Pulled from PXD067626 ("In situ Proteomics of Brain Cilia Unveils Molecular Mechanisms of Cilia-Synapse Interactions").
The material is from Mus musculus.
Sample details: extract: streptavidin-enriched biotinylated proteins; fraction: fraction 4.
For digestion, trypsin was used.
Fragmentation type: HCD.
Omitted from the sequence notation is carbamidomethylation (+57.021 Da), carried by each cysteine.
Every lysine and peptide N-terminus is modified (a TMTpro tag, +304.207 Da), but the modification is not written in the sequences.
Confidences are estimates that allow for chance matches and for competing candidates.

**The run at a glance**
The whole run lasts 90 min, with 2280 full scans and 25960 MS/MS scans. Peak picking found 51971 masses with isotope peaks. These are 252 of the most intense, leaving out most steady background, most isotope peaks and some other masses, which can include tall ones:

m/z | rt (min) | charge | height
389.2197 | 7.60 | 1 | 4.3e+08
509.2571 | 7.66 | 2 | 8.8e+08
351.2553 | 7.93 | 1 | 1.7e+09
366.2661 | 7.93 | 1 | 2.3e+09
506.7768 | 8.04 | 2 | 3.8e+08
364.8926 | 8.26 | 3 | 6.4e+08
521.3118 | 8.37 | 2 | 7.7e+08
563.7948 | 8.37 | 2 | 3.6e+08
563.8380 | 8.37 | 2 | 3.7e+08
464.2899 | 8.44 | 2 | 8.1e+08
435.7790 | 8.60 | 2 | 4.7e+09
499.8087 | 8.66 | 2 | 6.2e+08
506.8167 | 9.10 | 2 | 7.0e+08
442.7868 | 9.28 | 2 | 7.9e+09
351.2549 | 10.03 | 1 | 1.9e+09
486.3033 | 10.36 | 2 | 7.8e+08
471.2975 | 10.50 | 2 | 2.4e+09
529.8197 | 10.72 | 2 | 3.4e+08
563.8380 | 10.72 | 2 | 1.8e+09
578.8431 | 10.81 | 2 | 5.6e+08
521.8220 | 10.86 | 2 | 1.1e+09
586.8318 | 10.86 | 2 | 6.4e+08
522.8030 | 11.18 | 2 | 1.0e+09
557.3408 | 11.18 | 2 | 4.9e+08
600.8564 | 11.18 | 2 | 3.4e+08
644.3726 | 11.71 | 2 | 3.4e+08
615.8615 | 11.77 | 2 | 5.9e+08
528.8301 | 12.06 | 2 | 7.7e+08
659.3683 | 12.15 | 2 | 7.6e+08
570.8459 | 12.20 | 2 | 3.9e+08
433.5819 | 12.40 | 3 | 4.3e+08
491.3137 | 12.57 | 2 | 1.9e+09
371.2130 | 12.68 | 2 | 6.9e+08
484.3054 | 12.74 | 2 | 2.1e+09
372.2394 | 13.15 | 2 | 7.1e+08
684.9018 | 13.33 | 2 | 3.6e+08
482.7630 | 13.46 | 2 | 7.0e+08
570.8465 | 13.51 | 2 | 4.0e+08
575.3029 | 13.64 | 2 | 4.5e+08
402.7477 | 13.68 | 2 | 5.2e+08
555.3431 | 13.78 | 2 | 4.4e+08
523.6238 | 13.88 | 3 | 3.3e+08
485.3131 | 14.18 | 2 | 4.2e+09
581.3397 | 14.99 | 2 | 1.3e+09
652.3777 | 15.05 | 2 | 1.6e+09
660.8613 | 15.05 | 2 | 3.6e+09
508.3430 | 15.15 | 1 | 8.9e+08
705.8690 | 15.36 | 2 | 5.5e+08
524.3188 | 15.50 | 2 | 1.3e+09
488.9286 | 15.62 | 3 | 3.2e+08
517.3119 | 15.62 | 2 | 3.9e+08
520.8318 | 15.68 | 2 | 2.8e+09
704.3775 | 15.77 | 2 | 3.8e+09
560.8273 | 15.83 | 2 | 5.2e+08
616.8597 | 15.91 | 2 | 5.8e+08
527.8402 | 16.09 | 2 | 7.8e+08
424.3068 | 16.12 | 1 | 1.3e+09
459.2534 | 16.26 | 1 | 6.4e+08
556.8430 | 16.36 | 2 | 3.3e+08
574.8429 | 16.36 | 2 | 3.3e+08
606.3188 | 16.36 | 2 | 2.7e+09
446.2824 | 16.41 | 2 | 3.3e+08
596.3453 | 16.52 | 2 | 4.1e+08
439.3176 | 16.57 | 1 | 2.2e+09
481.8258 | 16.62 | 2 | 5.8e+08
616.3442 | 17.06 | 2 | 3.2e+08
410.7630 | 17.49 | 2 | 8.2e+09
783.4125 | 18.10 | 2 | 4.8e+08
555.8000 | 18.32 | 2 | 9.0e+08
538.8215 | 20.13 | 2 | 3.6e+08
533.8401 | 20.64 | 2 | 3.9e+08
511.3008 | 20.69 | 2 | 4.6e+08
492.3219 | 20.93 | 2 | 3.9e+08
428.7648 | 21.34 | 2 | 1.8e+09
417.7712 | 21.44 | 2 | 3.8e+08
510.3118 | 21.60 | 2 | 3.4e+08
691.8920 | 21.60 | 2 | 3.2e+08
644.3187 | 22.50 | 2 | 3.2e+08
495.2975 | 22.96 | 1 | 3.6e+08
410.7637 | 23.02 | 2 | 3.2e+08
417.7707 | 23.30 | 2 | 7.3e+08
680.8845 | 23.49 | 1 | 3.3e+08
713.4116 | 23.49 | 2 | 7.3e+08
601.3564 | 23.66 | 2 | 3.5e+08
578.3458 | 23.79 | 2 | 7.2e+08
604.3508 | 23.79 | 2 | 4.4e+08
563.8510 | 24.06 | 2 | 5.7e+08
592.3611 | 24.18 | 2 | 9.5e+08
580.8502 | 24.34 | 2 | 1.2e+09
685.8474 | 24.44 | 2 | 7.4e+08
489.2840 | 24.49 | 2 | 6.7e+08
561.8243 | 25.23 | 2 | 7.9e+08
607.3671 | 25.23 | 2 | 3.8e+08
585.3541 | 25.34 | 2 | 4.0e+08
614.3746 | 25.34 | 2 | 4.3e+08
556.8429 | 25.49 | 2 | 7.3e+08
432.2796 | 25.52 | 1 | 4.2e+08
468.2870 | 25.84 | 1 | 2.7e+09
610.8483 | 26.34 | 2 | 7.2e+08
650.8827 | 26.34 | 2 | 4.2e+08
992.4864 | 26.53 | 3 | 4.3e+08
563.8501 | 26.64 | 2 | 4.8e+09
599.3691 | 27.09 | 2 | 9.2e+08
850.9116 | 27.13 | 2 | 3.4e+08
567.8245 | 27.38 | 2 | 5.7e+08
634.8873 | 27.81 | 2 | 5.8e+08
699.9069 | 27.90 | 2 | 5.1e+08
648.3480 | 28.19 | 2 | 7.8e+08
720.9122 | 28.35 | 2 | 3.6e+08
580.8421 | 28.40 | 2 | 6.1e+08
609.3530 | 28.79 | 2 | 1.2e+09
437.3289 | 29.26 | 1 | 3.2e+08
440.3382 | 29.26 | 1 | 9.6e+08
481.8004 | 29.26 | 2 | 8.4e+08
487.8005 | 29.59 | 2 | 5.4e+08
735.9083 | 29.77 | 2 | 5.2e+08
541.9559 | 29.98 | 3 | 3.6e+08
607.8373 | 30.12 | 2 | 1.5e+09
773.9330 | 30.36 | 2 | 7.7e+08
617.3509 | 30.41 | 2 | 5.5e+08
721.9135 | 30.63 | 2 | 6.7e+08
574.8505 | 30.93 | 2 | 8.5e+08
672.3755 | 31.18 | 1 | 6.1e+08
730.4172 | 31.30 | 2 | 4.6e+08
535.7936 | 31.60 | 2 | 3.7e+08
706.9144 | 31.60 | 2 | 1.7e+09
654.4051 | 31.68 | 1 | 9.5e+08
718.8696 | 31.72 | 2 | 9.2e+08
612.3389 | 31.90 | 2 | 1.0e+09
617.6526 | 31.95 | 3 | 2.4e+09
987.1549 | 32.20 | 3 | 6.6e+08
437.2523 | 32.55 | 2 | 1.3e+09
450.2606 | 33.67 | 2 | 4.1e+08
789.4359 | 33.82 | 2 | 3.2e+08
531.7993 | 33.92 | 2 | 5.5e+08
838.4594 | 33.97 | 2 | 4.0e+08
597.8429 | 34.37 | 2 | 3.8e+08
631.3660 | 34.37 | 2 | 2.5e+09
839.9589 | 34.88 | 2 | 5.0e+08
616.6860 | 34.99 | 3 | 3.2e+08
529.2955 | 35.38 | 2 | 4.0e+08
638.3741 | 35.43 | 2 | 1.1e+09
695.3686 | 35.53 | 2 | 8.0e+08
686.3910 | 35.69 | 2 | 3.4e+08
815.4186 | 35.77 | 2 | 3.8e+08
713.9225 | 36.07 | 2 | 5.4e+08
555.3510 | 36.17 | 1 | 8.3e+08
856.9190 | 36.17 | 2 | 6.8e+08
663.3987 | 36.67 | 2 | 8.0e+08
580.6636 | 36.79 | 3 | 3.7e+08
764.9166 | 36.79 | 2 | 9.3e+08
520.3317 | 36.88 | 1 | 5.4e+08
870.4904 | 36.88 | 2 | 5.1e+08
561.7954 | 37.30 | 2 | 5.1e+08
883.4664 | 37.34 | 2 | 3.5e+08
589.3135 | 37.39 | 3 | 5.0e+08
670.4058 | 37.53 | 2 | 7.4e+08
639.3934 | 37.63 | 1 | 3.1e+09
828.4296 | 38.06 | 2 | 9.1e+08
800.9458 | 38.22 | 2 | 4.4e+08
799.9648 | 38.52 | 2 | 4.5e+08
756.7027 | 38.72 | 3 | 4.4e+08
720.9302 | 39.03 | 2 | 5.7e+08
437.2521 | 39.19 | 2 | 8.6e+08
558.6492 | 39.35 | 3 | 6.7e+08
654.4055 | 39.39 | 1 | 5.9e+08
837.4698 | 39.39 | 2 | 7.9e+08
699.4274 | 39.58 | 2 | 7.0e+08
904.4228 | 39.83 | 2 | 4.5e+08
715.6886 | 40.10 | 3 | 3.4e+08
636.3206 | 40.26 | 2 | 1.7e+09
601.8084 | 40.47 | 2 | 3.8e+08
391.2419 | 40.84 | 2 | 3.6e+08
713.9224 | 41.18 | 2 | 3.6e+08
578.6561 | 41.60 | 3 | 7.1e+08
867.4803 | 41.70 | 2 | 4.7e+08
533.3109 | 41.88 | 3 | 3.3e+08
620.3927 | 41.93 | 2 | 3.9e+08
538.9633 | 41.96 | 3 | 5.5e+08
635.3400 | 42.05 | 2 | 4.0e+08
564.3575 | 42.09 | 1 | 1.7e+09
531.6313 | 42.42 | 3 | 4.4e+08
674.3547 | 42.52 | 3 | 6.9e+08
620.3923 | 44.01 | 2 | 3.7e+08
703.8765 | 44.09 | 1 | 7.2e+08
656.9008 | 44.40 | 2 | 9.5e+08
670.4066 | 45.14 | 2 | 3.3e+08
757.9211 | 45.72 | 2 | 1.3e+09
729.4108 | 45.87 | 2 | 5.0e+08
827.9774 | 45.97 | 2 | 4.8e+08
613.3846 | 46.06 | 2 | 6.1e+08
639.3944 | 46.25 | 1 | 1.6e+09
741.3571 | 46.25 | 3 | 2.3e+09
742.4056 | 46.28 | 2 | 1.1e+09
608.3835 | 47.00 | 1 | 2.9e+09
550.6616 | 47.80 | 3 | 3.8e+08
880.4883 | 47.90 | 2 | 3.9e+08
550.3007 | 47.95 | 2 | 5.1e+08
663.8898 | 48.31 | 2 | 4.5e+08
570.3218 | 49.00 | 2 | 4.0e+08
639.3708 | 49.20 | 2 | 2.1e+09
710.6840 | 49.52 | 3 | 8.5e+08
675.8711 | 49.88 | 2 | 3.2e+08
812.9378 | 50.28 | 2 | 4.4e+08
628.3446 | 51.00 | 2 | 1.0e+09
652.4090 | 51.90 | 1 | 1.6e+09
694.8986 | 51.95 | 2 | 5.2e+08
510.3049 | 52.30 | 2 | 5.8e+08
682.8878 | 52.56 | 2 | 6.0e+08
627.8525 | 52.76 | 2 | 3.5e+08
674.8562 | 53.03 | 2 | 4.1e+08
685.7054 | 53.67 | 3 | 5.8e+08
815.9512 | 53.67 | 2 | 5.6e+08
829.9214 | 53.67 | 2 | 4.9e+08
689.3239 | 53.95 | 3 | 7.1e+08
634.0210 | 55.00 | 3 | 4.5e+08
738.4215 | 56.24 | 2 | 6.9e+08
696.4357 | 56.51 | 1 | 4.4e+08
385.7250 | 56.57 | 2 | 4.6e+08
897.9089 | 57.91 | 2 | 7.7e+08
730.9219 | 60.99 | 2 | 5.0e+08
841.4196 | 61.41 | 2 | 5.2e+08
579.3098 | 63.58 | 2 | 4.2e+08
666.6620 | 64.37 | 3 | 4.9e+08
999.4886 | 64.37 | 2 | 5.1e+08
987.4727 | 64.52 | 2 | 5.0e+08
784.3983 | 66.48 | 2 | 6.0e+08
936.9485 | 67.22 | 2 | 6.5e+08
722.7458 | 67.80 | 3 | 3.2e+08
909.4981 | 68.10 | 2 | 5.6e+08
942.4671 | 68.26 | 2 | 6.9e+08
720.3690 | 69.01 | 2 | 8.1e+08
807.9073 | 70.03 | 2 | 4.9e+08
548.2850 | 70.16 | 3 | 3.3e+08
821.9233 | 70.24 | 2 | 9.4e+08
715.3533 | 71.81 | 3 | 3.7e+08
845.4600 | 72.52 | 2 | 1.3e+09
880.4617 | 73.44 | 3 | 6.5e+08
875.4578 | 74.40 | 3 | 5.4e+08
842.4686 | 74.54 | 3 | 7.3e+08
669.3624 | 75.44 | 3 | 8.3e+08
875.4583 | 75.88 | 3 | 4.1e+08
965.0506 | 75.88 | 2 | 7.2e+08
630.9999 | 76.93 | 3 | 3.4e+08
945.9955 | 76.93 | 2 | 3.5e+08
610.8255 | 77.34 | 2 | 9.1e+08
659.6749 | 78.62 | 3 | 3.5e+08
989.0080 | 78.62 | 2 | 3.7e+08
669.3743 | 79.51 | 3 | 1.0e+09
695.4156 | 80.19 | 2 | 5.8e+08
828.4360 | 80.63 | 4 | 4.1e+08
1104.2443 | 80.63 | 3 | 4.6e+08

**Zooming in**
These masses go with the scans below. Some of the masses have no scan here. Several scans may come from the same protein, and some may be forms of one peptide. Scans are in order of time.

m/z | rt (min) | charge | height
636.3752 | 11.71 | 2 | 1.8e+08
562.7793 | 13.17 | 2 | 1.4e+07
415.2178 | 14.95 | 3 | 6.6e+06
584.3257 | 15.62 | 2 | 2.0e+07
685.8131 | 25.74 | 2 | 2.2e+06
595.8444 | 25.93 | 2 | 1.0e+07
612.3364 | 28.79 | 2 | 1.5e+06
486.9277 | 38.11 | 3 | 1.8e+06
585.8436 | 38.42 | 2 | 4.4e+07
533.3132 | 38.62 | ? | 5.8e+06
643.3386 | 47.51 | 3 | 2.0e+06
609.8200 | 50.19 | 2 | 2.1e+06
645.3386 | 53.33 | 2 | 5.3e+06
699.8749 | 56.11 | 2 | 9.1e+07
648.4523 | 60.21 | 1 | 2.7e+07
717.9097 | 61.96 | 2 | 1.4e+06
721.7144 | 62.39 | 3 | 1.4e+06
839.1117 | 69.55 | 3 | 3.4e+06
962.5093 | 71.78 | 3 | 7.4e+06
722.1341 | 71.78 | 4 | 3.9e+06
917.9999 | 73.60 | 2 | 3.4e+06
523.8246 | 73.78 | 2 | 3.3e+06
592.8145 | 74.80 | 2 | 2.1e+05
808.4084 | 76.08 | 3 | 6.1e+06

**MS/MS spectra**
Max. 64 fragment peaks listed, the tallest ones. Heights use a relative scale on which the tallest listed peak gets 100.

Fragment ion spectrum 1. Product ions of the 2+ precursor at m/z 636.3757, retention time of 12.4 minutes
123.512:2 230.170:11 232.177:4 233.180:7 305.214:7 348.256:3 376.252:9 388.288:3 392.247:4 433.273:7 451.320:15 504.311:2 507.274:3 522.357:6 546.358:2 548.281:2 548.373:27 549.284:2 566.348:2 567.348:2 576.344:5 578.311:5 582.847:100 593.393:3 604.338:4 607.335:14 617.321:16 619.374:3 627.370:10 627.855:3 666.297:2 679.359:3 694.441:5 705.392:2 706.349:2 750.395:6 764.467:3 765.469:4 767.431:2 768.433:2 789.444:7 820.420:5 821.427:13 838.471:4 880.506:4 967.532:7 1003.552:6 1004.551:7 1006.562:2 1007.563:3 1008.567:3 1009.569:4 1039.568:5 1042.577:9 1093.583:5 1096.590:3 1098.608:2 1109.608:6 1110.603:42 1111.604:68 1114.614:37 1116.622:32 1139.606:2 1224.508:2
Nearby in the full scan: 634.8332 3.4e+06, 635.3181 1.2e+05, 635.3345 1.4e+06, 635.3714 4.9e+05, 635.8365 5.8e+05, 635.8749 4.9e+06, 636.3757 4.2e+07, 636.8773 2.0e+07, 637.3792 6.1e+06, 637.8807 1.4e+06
Fragment ions: y1 451.320, y2 522.357, y3 593.393, y4 694.441, y6 880.506, b1 392.247, b3 578.311, b4 679.359, b5 750.395, b6 821.427, precursor-H2O^2 627.370, cleaved tag 305.214
Suggested sequence: SGETAAK, probable
Source protein: Small ribosomal subunit protein mS39 (Ptcd3, Q14C51)

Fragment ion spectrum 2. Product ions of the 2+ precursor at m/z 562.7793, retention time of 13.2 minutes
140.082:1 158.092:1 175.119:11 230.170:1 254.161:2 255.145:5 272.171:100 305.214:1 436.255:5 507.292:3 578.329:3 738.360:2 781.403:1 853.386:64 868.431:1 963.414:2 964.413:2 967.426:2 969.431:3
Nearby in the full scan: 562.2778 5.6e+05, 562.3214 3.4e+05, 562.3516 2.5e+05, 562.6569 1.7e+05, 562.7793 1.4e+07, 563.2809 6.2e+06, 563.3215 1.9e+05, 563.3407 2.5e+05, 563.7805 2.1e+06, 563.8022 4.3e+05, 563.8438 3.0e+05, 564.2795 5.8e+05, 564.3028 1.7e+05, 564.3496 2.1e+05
Fragment ions: y1 175.119, y2 272.171, b1 436.255, b2 507.292, b3 578.329, b4 738.360, b5 853.386, y1-NH3 158.092, y2-H2O 254.161, y2-NH3 255.145, cleaved tag 305.214
Suggested sequence: MAACDPR, confident
Source protein: Tubulin beta-4A chain (Tubb4a, Q9D6F9) (or a close relative)

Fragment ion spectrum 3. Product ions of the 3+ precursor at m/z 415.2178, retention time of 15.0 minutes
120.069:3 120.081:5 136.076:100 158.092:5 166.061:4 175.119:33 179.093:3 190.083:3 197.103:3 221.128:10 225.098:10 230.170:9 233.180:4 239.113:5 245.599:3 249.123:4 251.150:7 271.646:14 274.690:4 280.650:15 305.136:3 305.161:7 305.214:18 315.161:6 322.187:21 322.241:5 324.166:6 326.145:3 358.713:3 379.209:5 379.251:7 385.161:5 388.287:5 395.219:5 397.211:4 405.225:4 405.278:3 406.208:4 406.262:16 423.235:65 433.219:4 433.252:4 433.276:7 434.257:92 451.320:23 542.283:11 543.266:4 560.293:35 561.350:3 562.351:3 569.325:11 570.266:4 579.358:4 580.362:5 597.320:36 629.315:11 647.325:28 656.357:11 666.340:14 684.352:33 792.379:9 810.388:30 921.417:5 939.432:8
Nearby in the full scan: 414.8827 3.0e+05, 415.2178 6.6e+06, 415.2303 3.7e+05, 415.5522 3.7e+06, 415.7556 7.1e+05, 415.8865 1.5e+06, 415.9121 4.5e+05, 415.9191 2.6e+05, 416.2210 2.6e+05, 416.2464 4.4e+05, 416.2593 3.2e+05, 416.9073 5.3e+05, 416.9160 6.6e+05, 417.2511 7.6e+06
Fragment ions: y1 175.119, y2 322.187, y3 423.235, y4 560.293, y4^2 280.650, y5 647.325, y5^2 324.166, y6 810.388, b1 434.257, b2 597.320, b3 684.352, y1-NH3 158.092, y2-NH3 305.161, y3-H2O 405.225, y3-NH3 406.208, y4-H2O 542.283, y4-NH3 543.266, y4-H2O^2 271.646, y5-H2O 629.315, y5-H2O^2 315.161, y6-H2O 792.379, b3-H2O 666.340, a1 406.262, a2 569.325, a3 656.357, int SH-CO 197.103, int TF-CO 221.128, int SH 225.098, int HT 239.113, int TF 249.123, int SHT 326.145, imm F 120.081, imm Y 136.076, cleaved tag 305.214
Suggested sequence: EYSHTFR, confident
Source protein: Small ribosomal subunit protein mS39 (Ptcd3, Q14C51)

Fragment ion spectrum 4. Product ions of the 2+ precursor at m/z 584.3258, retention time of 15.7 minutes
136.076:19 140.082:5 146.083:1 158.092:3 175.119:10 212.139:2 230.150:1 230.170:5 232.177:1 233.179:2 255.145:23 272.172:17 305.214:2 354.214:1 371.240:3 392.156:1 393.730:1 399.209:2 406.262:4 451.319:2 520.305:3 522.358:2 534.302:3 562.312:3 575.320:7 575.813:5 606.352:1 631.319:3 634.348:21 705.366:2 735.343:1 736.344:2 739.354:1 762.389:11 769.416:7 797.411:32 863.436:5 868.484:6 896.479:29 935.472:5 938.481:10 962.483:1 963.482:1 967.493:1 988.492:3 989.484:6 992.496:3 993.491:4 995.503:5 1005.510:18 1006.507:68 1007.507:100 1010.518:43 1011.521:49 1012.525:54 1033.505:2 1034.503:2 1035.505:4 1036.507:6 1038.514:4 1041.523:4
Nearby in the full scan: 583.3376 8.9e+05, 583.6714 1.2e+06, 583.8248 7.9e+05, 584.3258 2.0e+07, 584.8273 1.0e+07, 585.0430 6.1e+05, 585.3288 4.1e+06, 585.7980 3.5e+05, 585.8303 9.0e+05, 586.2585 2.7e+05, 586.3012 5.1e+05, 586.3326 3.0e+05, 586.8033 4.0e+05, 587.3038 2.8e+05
Fragment ions: y1 175.119, y2 272.172, y3 371.240, y4 534.302, y6 705.366, y7 762.389, b1 406.262, b3 520.305, b4 634.348, b5 797.411, b6 896.479, y1-NH3 158.092, y2-NH3 255.145, y3-NH3 354.214, y5-NH3 631.319, a4 606.352, a5 769.416, a6 868.484, precursor-H2O^2 575.320, precursor-NH3^2 575.813, int GGNY 392.156, imm Y 136.076, cleaved tag 305.214
Suggested sequence: TGGNYVPR, confident
Source protein: Tubulin beta-4A chain (Tubb4a, Q9D6F9)

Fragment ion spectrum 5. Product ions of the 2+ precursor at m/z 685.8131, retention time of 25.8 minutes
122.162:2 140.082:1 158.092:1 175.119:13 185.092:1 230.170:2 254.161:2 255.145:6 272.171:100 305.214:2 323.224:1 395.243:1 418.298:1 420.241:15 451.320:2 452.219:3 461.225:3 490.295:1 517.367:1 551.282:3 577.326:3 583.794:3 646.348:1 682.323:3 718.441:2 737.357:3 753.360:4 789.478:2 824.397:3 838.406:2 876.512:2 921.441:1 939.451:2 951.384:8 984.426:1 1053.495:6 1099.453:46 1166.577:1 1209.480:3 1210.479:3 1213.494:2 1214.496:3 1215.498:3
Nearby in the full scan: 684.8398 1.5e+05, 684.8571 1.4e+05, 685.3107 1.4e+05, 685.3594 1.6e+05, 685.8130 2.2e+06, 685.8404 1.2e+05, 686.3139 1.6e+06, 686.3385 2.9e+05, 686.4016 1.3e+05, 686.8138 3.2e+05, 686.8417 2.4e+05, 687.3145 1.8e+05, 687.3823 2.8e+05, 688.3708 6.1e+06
Against scan 2, this peptide measures about 246.07 Da heavier. Shared peaks include scan 2's y1 and y2. Shifted by that mass: scan 2's b1 to 682.323 (b3 here), b2 to 753.360 (b4 here), b3 to 824.397 (b5 here), b4 to 984.426 (b6 here), b5 to 1099.453 (b7 here).
Fragment ions: y1 175.119, y2 272.171, y8 951.384, b1 420.241, b2 551.282, b3 682.323, b4 753.360, b5 824.397, b6 984.426, b7 1099.453, y1-NH3 158.092, y2-H2O 254.161, y2-NH3 255.145, cleaved tag 305.214
Suggested sequence: N[Deamidated]MMAACDPR, confident
Source protein: Tubulin beta-4A chain (Tubb4a, Q9D6F9) (or a close relative)

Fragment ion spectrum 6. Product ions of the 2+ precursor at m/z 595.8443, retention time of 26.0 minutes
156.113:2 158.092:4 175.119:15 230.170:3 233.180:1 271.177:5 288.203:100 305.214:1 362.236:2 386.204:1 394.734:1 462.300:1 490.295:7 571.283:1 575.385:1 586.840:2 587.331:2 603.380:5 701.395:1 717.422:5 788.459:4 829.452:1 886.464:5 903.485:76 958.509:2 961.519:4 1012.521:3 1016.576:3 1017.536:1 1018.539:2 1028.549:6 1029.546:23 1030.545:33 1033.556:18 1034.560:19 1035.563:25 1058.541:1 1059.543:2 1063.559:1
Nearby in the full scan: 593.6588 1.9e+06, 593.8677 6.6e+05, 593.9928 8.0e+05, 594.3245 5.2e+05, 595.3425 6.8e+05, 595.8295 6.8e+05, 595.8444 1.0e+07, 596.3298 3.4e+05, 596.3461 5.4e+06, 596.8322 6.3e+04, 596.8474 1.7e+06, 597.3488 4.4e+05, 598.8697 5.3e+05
Fragment ions: y1 175.119, y2 288.203, y6 701.395, y7 829.452, b1 362.236, b2 490.295, b3 603.380, b4 717.422, b5 788.459, b6 903.485, b7 1016.576, y1-NH3 158.092, y2-NH3 271.177, y3-NH3 386.204, y5-NH3 571.283, b6-NH3 886.464, a2 462.300, a3 575.385, precursor-H2O^2 586.840, precursor-NH3^2 587.331, cleaved tag 305.214
Suggested sequence: GQLNADLR, confident
Source protein: Tubulin beta-4A chain (Tubb4a, Q9D6F9) (or a close relative)

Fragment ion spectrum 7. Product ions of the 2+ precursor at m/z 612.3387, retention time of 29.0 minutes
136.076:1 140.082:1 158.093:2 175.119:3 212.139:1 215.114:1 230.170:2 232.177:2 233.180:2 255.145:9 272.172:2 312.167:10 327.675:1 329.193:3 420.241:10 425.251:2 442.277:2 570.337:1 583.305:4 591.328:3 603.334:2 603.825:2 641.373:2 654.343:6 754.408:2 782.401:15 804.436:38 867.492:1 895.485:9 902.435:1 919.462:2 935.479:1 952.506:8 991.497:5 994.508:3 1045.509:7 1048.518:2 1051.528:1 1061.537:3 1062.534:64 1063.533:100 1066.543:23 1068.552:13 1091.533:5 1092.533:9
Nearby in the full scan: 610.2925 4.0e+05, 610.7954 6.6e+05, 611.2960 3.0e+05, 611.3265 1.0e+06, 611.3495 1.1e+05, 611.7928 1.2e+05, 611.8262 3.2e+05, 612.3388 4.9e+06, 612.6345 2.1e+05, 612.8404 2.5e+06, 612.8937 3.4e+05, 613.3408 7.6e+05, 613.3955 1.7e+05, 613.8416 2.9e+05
Fragment ions: y1 175.119, y2 272.172, y3 329.193, y4 442.277, y5 570.337, y6 641.373, y7 804.436, b1 420.241, b2 583.305, b3 654.343, b4 782.401, b5 895.485, b6 952.506, y1-NH3 158.093, y2-NH3 255.145, y3-NH3 312.167, y4-NH3 425.251, b6-NH3 935.479, a4 754.408, a5 867.492, precursor-H2O^2 603.334, precursor-NH3^2 603.825, imm Y 136.076
Suggested sequence: DYAQLGPR, confident
Source protein: WASH complex subunit 5 (Washc5, Q8C2E7)

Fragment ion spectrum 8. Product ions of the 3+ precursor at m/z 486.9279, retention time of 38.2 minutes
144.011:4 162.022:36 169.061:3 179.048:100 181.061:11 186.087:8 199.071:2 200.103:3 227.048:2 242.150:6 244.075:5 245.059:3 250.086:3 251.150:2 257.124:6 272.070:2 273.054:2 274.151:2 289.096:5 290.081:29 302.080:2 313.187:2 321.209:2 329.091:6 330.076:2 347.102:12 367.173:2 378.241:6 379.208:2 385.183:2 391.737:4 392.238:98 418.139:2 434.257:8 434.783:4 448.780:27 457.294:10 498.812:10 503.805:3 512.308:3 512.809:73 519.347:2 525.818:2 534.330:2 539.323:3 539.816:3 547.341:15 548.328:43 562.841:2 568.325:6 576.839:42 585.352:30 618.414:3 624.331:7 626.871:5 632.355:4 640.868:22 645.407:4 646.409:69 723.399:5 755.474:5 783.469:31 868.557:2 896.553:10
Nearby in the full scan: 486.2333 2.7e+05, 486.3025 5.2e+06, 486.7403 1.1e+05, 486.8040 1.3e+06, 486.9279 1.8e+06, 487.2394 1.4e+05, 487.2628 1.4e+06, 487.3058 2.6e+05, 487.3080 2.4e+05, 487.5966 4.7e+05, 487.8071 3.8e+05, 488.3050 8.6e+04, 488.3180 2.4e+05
Fragment ions: y1 179.048, b1 434.257, b2 547.341, b3 646.409, b4 783.469, b4^2 392.238, b5 896.553, b5^2 448.780, b6^2 512.809, b7^2 548.328, b8^2 576.839, b9^2 640.868, y2-H2O 289.096, y2-NH3 290.081, y3-NH3 347.102, y4-NH3 418.139, b6-H2O^2 503.805, b7-H2O^2 539.323, b7-NH3^2 539.816, b8-NH3^2 568.325, b9-NH3^2 632.355, a2 519.347, a3 618.414, a4 755.474, a5 868.557, int GQ 186.087, int QA 200.103, int IQ 242.150, int HI 251.150, int QAG 257.124, int IQA 313.187, int HIQ 379.208, int QAGQ 385.183
Suggested sequence: EIVHIQAGQC, possible; EIVHLQAGQC, possible
Leucine and isoleucine cannot be told apart here.
Source protein: Tubulin beta-4A chain (Tubb4a, Q9D6F9) (or a close relative)

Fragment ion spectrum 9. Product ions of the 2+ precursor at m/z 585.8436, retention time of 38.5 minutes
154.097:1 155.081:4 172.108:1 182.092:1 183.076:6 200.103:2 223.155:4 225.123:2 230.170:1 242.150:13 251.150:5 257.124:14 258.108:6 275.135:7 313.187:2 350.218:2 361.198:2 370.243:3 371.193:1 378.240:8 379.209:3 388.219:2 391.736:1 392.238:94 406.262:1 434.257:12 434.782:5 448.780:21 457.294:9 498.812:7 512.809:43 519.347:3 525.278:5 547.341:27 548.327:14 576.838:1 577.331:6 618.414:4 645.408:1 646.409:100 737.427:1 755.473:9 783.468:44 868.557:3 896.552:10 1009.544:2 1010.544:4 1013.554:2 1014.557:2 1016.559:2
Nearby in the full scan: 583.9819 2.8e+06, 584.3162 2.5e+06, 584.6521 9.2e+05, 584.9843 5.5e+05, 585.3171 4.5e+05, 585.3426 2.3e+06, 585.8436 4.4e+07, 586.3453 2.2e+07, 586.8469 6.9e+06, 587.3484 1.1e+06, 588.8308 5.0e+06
Fragment ions: y3 275.135, y4 388.219, y5 525.278, y7 737.427, b1 434.257, b2 547.341, b3 646.409, b4 783.468, b4^2 392.238, b5 896.552, b5^2 448.780, b6^2 512.809, b7^2 548.327, y3-H2O 257.124, y3-NH3 258.108, y4-NH3 371.193, a1 406.262, a2 519.347, a3 618.414, a4 755.473, a5 868.557, precursor-H2O^2 576.838, precursor-NH3^2 577.331, int QA-CO 172.108, int QA 200.103, int HI-CO 223.155, int IQ 242.150, int HI 251.150, int IQA 313.187, int IVH 350.218, int HIQ 379.209
Suggested sequence: EIVHIQAG, possible; EIVHLQAG, possible
Leucine and isoleucine cannot be told apart here.
Source protein: Tubulin beta-4A chain (Tubb4a, Q9D6F9) (or a close relative)

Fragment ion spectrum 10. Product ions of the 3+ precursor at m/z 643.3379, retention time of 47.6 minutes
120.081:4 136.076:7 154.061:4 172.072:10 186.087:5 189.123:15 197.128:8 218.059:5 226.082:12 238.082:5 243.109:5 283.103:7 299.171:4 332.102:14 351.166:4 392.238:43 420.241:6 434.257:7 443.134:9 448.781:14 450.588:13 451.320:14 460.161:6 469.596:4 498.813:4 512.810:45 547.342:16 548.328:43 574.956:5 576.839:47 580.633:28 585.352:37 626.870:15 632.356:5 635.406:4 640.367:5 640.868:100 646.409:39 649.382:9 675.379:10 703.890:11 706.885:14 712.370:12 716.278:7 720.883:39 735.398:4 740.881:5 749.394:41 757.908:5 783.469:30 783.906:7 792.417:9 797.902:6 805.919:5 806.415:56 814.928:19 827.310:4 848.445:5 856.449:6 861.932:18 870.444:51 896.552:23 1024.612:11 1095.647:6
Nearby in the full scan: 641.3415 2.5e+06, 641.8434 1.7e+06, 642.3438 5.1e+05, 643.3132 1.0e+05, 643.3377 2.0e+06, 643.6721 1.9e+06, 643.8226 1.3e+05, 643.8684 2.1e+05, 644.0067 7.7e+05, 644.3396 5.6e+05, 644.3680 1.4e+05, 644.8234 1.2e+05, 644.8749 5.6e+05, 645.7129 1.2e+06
Fragment ions: y2 189.123, b1 434.257, b2 547.342, b3 646.409, b4 783.469, b4^2 392.238, b5 896.552, b5^2 448.781, b6 1024.612, b6^2 512.810, b7 1095.647, b7^2 548.328, b8^2 576.839, b9^2 640.868, b10^2 720.883, b11^2 749.394, b12^2 806.415, b13^2 870.444, y3-H2O 299.171, b9-NH3^2 632.356, b10-NH3^2 712.370, b11-NH3^2 740.881, b12-NH3^2 797.902, b13-NH3^2 861.932, int GN 172.072, int GQ 186.087, int CG 218.059, int NQ 243.109, int CGN 332.102, int QCGN 460.161
Suggested sequence: EIVHIQAGQCGNQIG, possible; EIVHLQAGQCGNQIG, possible
Leucine and isoleucine cannot be told apart here.
Source protein: Tubulin beta-4A chain (Tubb4a, Q9D6F9) (or a close relative)

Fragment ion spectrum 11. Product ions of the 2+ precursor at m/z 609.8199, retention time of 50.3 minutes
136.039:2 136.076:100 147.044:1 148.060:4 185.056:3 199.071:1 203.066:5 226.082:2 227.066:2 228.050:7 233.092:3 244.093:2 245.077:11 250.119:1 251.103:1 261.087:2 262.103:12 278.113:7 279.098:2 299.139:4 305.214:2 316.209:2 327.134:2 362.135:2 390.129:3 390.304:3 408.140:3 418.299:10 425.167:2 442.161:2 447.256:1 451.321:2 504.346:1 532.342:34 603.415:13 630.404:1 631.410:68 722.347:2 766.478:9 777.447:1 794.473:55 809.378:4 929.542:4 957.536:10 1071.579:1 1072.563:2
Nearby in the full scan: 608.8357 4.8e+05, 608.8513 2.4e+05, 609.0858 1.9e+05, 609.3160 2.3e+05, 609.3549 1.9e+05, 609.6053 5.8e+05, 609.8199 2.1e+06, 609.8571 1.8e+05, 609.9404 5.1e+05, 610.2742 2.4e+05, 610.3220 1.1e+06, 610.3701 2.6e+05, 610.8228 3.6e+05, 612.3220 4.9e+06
Fragment ions: y1 148.060, y2 262.103, y3 425.167, b1 418.299, b2 532.342, b3 631.410, b4 794.473, b5 957.536, b6 1071.579, y2-H2O 244.093, y2-NH3 245.077, y3-NH3 408.140, b4-NH3 777.447, a1 390.304, a2 504.346, a3 603.415, a4 766.478, a5 929.542, int YN-CO 250.119, int YN 278.113, int YY-CO 299.139, int YY 327.134, imm Y 136.076, cleaved tag 305.214
Suggested sequence: INVYYNE, confident
Source protein: Tubulin beta-4A chain (Tubb4a, Q9D6F9) (or a close relative)

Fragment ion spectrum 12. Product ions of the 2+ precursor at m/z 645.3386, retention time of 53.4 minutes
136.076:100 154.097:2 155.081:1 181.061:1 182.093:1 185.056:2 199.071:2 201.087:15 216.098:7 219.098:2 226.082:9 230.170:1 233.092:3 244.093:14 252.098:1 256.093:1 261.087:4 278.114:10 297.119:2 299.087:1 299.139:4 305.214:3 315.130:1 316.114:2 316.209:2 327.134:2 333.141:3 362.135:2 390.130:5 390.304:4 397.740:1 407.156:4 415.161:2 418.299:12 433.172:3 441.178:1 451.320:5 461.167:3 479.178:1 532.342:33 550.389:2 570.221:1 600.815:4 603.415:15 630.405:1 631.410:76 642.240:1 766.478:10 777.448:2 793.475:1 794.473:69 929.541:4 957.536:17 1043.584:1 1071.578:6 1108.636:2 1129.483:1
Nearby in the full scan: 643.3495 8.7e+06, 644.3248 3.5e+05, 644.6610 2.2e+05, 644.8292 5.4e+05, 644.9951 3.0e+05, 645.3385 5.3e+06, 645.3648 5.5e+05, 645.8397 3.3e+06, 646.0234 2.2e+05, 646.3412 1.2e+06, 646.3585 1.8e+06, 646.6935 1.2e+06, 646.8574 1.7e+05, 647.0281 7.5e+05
Compared with scan 11, this peptide measures about 71.04 Da heavier. Recurring here: that scan's b1, b2, b3, b4, b5 and b6. Shifted by that mass: that scan's y1 to 219.098 (y2 here), y2 to 333.141 (y3 here).
Fragment ions: y2 219.098, y3 333.141, b1 418.299, b2 532.342, b3 631.410, b4 794.473, b5 957.536, b6 1071.578, y2-H2O 201.087, y3-H2O 315.130, y3-NH3 316.114, y4-NH3 479.178, y5-NH3 642.240, b4-NH3 777.448, a1 390.304, a3 603.415, a4 766.478, a5 929.541, a6 1043.584, int NE-CO 216.098, int NE-H2O 226.082, int NE 244.093, int YN 278.114, int YY-CO 299.139, int YY 327.134, int YNE 407.156, int YYN 441.178, int YYNE 570.221, imm Y 136.076, cleaved tag 305.214
Suggested sequence: INVYYNEA, confident
Source protein: Tubulin beta-4A chain (Tubb4a, Q9D6F9) (or a close relative)

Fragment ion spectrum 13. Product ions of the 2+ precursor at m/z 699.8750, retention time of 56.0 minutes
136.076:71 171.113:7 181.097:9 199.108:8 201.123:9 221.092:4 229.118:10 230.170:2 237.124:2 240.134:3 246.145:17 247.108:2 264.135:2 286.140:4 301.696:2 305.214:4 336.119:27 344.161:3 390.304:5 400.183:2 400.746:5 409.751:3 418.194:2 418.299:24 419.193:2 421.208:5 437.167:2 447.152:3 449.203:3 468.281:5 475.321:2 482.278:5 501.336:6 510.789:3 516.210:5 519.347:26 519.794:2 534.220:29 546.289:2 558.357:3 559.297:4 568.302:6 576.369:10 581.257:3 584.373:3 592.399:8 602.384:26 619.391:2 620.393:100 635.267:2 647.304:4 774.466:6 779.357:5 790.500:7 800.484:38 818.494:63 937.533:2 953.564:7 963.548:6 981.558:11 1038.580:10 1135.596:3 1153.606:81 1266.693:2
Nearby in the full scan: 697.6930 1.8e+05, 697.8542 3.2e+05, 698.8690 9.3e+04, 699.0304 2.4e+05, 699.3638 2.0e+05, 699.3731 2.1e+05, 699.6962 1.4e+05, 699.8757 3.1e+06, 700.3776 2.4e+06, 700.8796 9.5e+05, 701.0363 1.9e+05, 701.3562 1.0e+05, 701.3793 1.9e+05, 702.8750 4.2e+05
Fragment ions: y2 246.145, y4 418.194, y5 581.257, y7 779.357, b1 418.299, b2 519.347, b3 620.393, b5 818.494, b6 981.558, b7 1038.580, b8 1153.606, b9 1266.693, y2-NH3 229.118, y4-H2O 400.183, b2-H2O 501.336, b3-H2O 602.384, b5-H2O 800.484, b6-H2O 963.548, b8-H2O 1135.596, a1 390.304, a3 592.399, a5 790.500, a6 953.564, int TP-CO 171.113, int TP-H2O 181.097, int TP 199.108, int YG 221.092, int GDL 286.140, int YGD 336.119, int PTYG 419.193, int TYGD 437.167, int YGDL 449.203, int PTYGD 534.220, int PTYGDL 647.304, imm Y 136.076, cleaved tag 305.214
Suggested sequence: LTTPTYGDLN, confident
Source protein: Tubulin beta-4A chain (Tubb4a, Q9D6F9) (or a close relative)

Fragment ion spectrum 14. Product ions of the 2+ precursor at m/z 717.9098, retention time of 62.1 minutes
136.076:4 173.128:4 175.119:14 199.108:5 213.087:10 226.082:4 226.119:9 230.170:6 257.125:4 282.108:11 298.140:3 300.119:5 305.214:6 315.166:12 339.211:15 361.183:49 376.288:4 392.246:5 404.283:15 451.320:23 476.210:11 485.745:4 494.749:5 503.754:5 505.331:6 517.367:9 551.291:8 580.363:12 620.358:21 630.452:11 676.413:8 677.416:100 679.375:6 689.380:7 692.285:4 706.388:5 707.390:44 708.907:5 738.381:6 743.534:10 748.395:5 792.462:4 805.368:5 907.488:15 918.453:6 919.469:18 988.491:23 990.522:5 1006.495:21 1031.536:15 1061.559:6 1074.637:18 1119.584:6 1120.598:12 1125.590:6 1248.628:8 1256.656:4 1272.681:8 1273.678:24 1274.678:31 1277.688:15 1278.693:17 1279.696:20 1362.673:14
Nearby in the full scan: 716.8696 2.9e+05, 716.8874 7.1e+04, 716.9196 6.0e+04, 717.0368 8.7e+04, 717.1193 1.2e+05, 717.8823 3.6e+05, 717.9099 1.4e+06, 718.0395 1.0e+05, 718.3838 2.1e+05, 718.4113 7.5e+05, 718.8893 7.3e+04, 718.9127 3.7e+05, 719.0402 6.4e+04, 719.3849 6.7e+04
Fragment ions: y1 175.119, y3 361.183, y4 476.210, y6 692.285, y7 805.368, y8 918.453, y9 1031.536, b1 404.283, b2 517.367, b3 630.452, b4 743.534, b7 1074.637, a1 376.288, precursor-H2O^2 708.907, cleaved tag 305.214
Suggested sequence: VLLLSEN[Deamidated]GER, confident
Source protein: Calmin (Clmn, Q8C5W0)

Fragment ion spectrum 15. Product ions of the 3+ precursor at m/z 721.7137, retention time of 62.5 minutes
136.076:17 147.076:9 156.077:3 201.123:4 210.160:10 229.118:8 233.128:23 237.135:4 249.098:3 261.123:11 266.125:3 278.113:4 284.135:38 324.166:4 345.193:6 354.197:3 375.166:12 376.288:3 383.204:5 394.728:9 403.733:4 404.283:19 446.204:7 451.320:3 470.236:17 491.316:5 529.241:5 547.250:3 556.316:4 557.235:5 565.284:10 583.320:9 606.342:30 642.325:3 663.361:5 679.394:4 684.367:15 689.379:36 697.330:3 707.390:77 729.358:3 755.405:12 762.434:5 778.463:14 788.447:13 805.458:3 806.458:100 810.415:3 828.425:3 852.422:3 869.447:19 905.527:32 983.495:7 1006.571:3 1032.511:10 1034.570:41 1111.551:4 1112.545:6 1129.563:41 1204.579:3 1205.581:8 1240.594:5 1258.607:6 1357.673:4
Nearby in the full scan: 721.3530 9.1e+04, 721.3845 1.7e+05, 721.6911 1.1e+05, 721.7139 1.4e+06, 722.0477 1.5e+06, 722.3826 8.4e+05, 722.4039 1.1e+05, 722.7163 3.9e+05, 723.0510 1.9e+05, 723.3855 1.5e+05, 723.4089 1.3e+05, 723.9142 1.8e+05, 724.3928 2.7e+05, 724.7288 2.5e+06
Fragment ions: y1 147.076, y2 284.135, y3 383.204, y4 470.236, y5 583.320, y6 684.367, y7 755.405, y8 869.447, y9 1032.511, y10 1129.563, y10^2 565.284, y11 1258.607, y12 1357.673, b1 404.283, b2 491.316, b3 606.342, b4 707.390, b5 806.458, b6 905.527, b7 1034.570, y2-H2O 266.125, y8-NH3 852.422, y10-H2O 1111.551, y10-NH3 1112.545, y11-H2O 1240.594, b4-H2O 689.379, b5-H2O 788.447, a1 376.288, a4 679.394, a5 778.463, a7 1006.571, int TV 201.123, int VE 229.118, int PY-CO 233.128, int VH 237.135, int PY 261.123, int YN 278.113, int SVH 324.166, int PYN 375.166, int PYNA 446.204, int PYNAT 547.250, imm Y 136.076
Suggested sequence: VSDTVVEPYNATLSVHQ, confident
Source protein: Tubulin beta-4A chain (Tubb4a, Q9D6F9) (or a close relative)

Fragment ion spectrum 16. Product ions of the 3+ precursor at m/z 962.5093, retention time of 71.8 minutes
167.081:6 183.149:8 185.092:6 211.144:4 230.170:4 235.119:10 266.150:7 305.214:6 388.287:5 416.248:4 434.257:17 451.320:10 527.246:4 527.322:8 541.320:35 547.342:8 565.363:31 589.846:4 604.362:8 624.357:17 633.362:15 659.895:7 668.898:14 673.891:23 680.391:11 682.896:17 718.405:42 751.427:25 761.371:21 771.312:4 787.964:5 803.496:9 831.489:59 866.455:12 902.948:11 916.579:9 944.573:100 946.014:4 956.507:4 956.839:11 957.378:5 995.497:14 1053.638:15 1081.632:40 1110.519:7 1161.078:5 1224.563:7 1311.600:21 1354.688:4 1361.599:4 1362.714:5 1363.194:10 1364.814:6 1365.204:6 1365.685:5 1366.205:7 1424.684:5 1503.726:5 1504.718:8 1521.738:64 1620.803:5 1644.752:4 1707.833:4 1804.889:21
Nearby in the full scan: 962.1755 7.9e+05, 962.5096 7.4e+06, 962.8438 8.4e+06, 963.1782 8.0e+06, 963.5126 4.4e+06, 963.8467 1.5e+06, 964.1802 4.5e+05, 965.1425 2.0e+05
Fragment ions: y1 451.320, y2 565.363, y3 680.391, y4 751.427, y5 866.455, y6 995.497, y7 1110.519, y8 1224.563, y9 1311.600, y10 1424.684, y11 1521.738, y11^2 761.371, y12 1620.803, y13 1707.833, y14 1804.889, y14^2 902.948, b1 434.257, b2 547.342, b3 604.362, b4 718.405, b5 831.489, b6 944.573, b7 1081.632, b7^2 541.320, b8^2 589.846, b9^2 633.362, b10^2 682.896, b12^2 787.964, b15^2 946.014, b19^2 1161.078, y11-H2O 1503.726, y11-NH3 1504.718, b9-H2O^2 624.357, b10-H2O^2 673.891, a5 803.496, a6 916.579, a7 1053.638, precursor-H2O^3 956.507, precursor-NH3^3 956.839, int PS-H2O 167.081, int PI-CO 183.149, int PS 185.092, int PI 211.144, int HP 235.119, int PISND 527.246, cleaved tag 305.214
Suggested sequence: EIGNLLHPSVPISNDEDADNK, confident
Source protein: Serine--tRNA ligase, cytoplasmic (Sars1, P26638)

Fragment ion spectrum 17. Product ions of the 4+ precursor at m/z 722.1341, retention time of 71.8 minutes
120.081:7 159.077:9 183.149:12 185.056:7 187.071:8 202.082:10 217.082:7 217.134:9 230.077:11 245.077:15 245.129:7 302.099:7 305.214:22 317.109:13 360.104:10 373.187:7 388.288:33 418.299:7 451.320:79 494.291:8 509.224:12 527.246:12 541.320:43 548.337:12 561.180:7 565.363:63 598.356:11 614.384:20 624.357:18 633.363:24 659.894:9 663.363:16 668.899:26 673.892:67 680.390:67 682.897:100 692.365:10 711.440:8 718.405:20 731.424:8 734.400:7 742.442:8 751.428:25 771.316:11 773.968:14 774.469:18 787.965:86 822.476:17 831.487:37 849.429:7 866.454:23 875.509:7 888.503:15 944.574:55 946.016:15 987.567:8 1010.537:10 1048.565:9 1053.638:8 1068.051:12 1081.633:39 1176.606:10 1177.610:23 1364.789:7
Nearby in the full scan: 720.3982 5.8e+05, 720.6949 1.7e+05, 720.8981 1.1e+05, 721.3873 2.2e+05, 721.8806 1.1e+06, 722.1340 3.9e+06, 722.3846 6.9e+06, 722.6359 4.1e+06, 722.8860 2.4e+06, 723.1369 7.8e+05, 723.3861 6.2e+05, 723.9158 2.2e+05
The same neutral mass as scan 16, at another charge and at about the same time. The peaks in common include that scan's b10^2, b12^2, b15^2, y1, y2, y3, y4 and y5.
Fragment ions: y1 451.320, y2 565.363, y3 680.390, y4 751.428, y5 866.454, b4 718.405, b5 831.487, b6 944.574, b7 1081.633, b7^2 541.320, b9^2 633.363, b10 1364.789, b10^2 682.897, b11^2 731.424, b12^2 787.965, b14^2 888.503, b15^2 946.016, b16^2 1010.537, b17^2 1068.051, y2-NH3 548.337, y3-NH3 663.363, y4-NH3 734.400, y5-NH3 849.429, b9-H2O^2 624.357, b10-H2O^2 673.892, b13-H2O^2 822.476, a7 1053.638, int DA-CO 159.077, int DA 187.071, int SN 202.082, int DE-CO 217.082, int ND 230.077, int DE 245.077, int DAD 302.099, int SND 317.109, int DED 360.104, int PISND 527.246, cleaved tag 305.214
Suggested sequence: EIGNLLHPSVPISNDEDADNK, probable
Source protein: Serine--tRNA ligase, cytoplasmic (Sars1, P26638)

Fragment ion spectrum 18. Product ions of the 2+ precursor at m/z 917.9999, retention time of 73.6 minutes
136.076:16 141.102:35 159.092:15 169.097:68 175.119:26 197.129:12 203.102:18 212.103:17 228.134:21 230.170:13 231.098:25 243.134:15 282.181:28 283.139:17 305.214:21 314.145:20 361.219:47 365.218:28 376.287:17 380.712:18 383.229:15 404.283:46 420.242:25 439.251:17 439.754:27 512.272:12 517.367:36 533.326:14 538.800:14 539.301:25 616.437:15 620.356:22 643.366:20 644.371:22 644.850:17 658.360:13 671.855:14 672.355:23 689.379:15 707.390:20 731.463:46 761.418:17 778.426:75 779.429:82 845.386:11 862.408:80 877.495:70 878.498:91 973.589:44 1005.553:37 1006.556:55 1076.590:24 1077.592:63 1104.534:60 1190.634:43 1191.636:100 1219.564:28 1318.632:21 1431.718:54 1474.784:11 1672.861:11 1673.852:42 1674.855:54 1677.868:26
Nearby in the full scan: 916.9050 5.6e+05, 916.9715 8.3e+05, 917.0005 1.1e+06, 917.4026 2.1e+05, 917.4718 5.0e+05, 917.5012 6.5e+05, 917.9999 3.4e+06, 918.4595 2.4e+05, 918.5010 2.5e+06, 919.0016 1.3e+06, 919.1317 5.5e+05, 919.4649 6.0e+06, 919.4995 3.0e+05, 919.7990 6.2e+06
Fragment ions: y1 175.119, y3 361.219, y8 862.408, y10 1104.534, y11 1219.564, y12 1318.632, y13 1431.718, b1 404.283, b2 517.367, b3 616.437, b4 731.463, b6 973.589, b11 1474.784, y8-NH3 845.386, a1 376.287, cleaved tag 305.214
Suggested sequence: VLVDLEPGTMDSVR, confident
Source protein: Tubulin beta-4A chain (Tubb4a, Q9D6F9) (or a close relative)

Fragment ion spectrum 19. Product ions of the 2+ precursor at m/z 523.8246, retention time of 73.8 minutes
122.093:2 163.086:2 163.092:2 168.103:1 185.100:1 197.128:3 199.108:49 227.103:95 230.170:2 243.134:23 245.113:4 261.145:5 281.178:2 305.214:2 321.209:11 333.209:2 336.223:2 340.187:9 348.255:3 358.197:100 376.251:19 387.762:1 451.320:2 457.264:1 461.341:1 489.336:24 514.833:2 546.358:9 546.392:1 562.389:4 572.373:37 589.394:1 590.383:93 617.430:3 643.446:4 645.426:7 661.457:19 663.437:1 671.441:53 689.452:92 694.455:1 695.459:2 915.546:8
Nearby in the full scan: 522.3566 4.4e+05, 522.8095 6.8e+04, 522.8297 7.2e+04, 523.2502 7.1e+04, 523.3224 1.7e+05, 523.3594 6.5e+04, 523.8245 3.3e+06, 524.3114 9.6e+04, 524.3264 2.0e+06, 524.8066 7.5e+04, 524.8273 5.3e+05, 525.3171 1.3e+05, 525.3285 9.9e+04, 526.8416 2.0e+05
Fragment ions: y2 261.145, y3 358.197, y4 457.264, b1 376.251, b2 489.336, b3 590.383, b4 689.452, b6 915.546, y2-H2O 243.134, y3-H2O 340.187, b3-H2O 572.373, b4-H2O 671.441, a1 348.255, a2 461.341, a3 562.389, a4 661.457, int VP 197.128, int PE-CO 199.108, int PE 227.103, cleaved tag 305.214
Suggested sequence: ALTVPEL, confident
Source protein: Tubulin beta-4A chain (Tubb4a, Q9D6F9) (or a close relative)

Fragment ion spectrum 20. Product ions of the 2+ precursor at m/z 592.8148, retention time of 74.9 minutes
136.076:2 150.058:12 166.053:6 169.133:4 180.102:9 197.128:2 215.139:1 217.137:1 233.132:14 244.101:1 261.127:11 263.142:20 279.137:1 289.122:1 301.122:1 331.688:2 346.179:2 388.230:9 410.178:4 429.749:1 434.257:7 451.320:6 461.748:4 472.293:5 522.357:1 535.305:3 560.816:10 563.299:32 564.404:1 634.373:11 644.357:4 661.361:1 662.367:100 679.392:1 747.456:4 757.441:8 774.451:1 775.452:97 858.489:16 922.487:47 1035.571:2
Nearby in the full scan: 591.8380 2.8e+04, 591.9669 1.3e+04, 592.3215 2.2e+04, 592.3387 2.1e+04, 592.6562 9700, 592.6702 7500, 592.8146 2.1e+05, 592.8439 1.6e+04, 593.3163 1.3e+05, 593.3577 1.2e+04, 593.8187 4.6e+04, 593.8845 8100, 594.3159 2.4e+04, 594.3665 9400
Fragment ions: y1 150.058, y2 263.142, y3 410.178, b1 434.257, b2 563.299, b3 662.367, b4 775.452, b5 922.487, b6 1035.571, y3-CH4SO 346.179, b3-H2O 644.357, b4-H2O 757.441, b5-CH4SO 858.489, a2 535.305, a3 634.373, a4 747.456, precursor-CH4SO^2 560.816, int LM[Oxidation]-CO 233.132, int LM[Oxidation] 261.127
Suggested sequence: EEVLM[Oxidation]LM, confident
Source protein: Small ribosomal subunit protein mS39 (Ptcd3, Q14C51)

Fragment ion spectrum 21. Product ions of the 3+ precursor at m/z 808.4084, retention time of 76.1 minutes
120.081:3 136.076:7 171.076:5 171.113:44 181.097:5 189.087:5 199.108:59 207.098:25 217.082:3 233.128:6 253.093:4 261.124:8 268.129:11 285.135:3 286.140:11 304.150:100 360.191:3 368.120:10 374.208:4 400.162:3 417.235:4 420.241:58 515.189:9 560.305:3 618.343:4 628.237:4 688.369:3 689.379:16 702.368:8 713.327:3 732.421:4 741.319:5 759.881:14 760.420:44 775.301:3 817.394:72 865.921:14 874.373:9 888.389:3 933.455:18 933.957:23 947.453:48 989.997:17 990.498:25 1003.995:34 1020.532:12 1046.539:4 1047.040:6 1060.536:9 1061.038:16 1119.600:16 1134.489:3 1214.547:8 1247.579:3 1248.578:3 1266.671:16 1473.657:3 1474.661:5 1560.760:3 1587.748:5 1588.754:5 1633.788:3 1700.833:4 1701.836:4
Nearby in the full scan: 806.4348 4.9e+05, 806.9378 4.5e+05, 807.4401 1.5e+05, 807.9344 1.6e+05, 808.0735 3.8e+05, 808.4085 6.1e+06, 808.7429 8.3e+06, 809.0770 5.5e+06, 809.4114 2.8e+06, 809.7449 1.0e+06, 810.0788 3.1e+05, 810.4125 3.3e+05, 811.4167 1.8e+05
Fragment ions: y2 207.098, y3 304.150, y4 417.235, b1 420.241, b3 618.343, b4 689.379, b5 760.420, b7 1020.532, b8 1119.600, b9 1266.671, b10^2 702.368, b11^2 759.881, b12 1633.788, b12^2 817.394, b13^2 865.921, b14^2 947.453, b15^2 1003.995, b16^2 1060.536, y2-H2O 189.087, y3-H2O 286.140, a5 732.421, int PT-CO 171.113, int PT-H2O 181.097, int PT 199.108, int PY-CO 233.128, int HD 253.093, int PY 261.124, int FH 285.135, int PYV 360.191, int HDD 368.120, int PYL 374.208, int FHD 400.162, int FHDD 515.189, imm F 120.081, imm Y 136.076, b16^2+i 1061.038
Suggested sequence: DPTAAPYVFHDDPYLIPTS, confident
Source protein: Small ribosomal subunit protein mS39 (Ptcd3, Q14C51)

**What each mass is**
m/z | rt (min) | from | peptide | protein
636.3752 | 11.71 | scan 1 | SGETAAK | Ptcd3
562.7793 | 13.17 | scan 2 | MAACDPR | Tubb4a (or a close relative)
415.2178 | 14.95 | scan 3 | EYSHTFR | Ptcd3
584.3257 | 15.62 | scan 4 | TGGNYVPR | Tubb4a
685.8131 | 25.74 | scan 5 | N[Deamidated]MMAACDPR | Tubb4a (or a close relative)
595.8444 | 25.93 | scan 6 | GQLNADLR | Tubb4a (or a close relative)
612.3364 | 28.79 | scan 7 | DYAQLGPR | Washc5
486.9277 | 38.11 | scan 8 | EIVHIQAGQC (I or L uncertain) | Tubb4a (or a close relative)
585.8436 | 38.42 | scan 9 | EIVHIQAG (I or L uncertain) | Tubb4a (or a close relative)
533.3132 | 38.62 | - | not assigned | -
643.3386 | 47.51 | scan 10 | EIVHIQAGQCGNQIG (I or L uncertain) | Tubb4a (or a close relative)
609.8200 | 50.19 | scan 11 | INVYYNE | Tubb4a (or a close relative)
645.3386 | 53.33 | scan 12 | INVYYNEA | Tubb4a (or a close relative)
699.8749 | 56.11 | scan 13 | LTTPTYGDLN | Tubb4a (or a close relative)
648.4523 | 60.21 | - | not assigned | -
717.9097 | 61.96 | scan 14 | VLLLSEN[Deamidated]GER | Clmn
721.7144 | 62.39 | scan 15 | VSDTVVEPYNATLSVHQ | Tubb4a (or a close relative)
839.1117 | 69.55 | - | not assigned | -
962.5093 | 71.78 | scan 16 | EIGNLLHPSVPISNDEDADNK | Sars1
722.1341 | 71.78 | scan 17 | EIGNLLHPSVPISNDEDADNK | Sars1
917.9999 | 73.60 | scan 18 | VLVDLEPGTMDSVR | Tubb4a (or a close relative)
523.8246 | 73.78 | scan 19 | ALTVPEL | Tubb4a (or a close relative)
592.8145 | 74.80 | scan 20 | EEVLM[Oxidation]LM | Ptcd3
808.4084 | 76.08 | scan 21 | DPTAAPYVFHDDPYLIPTS | Ptcd3

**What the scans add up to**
- Scans 1, 3, 20 and 21: 4 peptides of Small ribosomal subunit protein mS39 (Ptcd3, Q14C51). These scans cover residues 82-100, 113-119, 518-524 and 529-535 of its 685 residues.
- Scans 2, 4, 5, 6, 8, 9, 10, 11, 12, 13, 15, 18 and 19: 13 peptides of Tubulin beta-4A chain (Tubb4a, Q9D6F9). These scans cover residues 3-17, 47-62, 64-77, 175-191, 217-226, 244-251, 283-289 and 298-306 of its 444 residues. 12 of the peptides could also come from a close relative.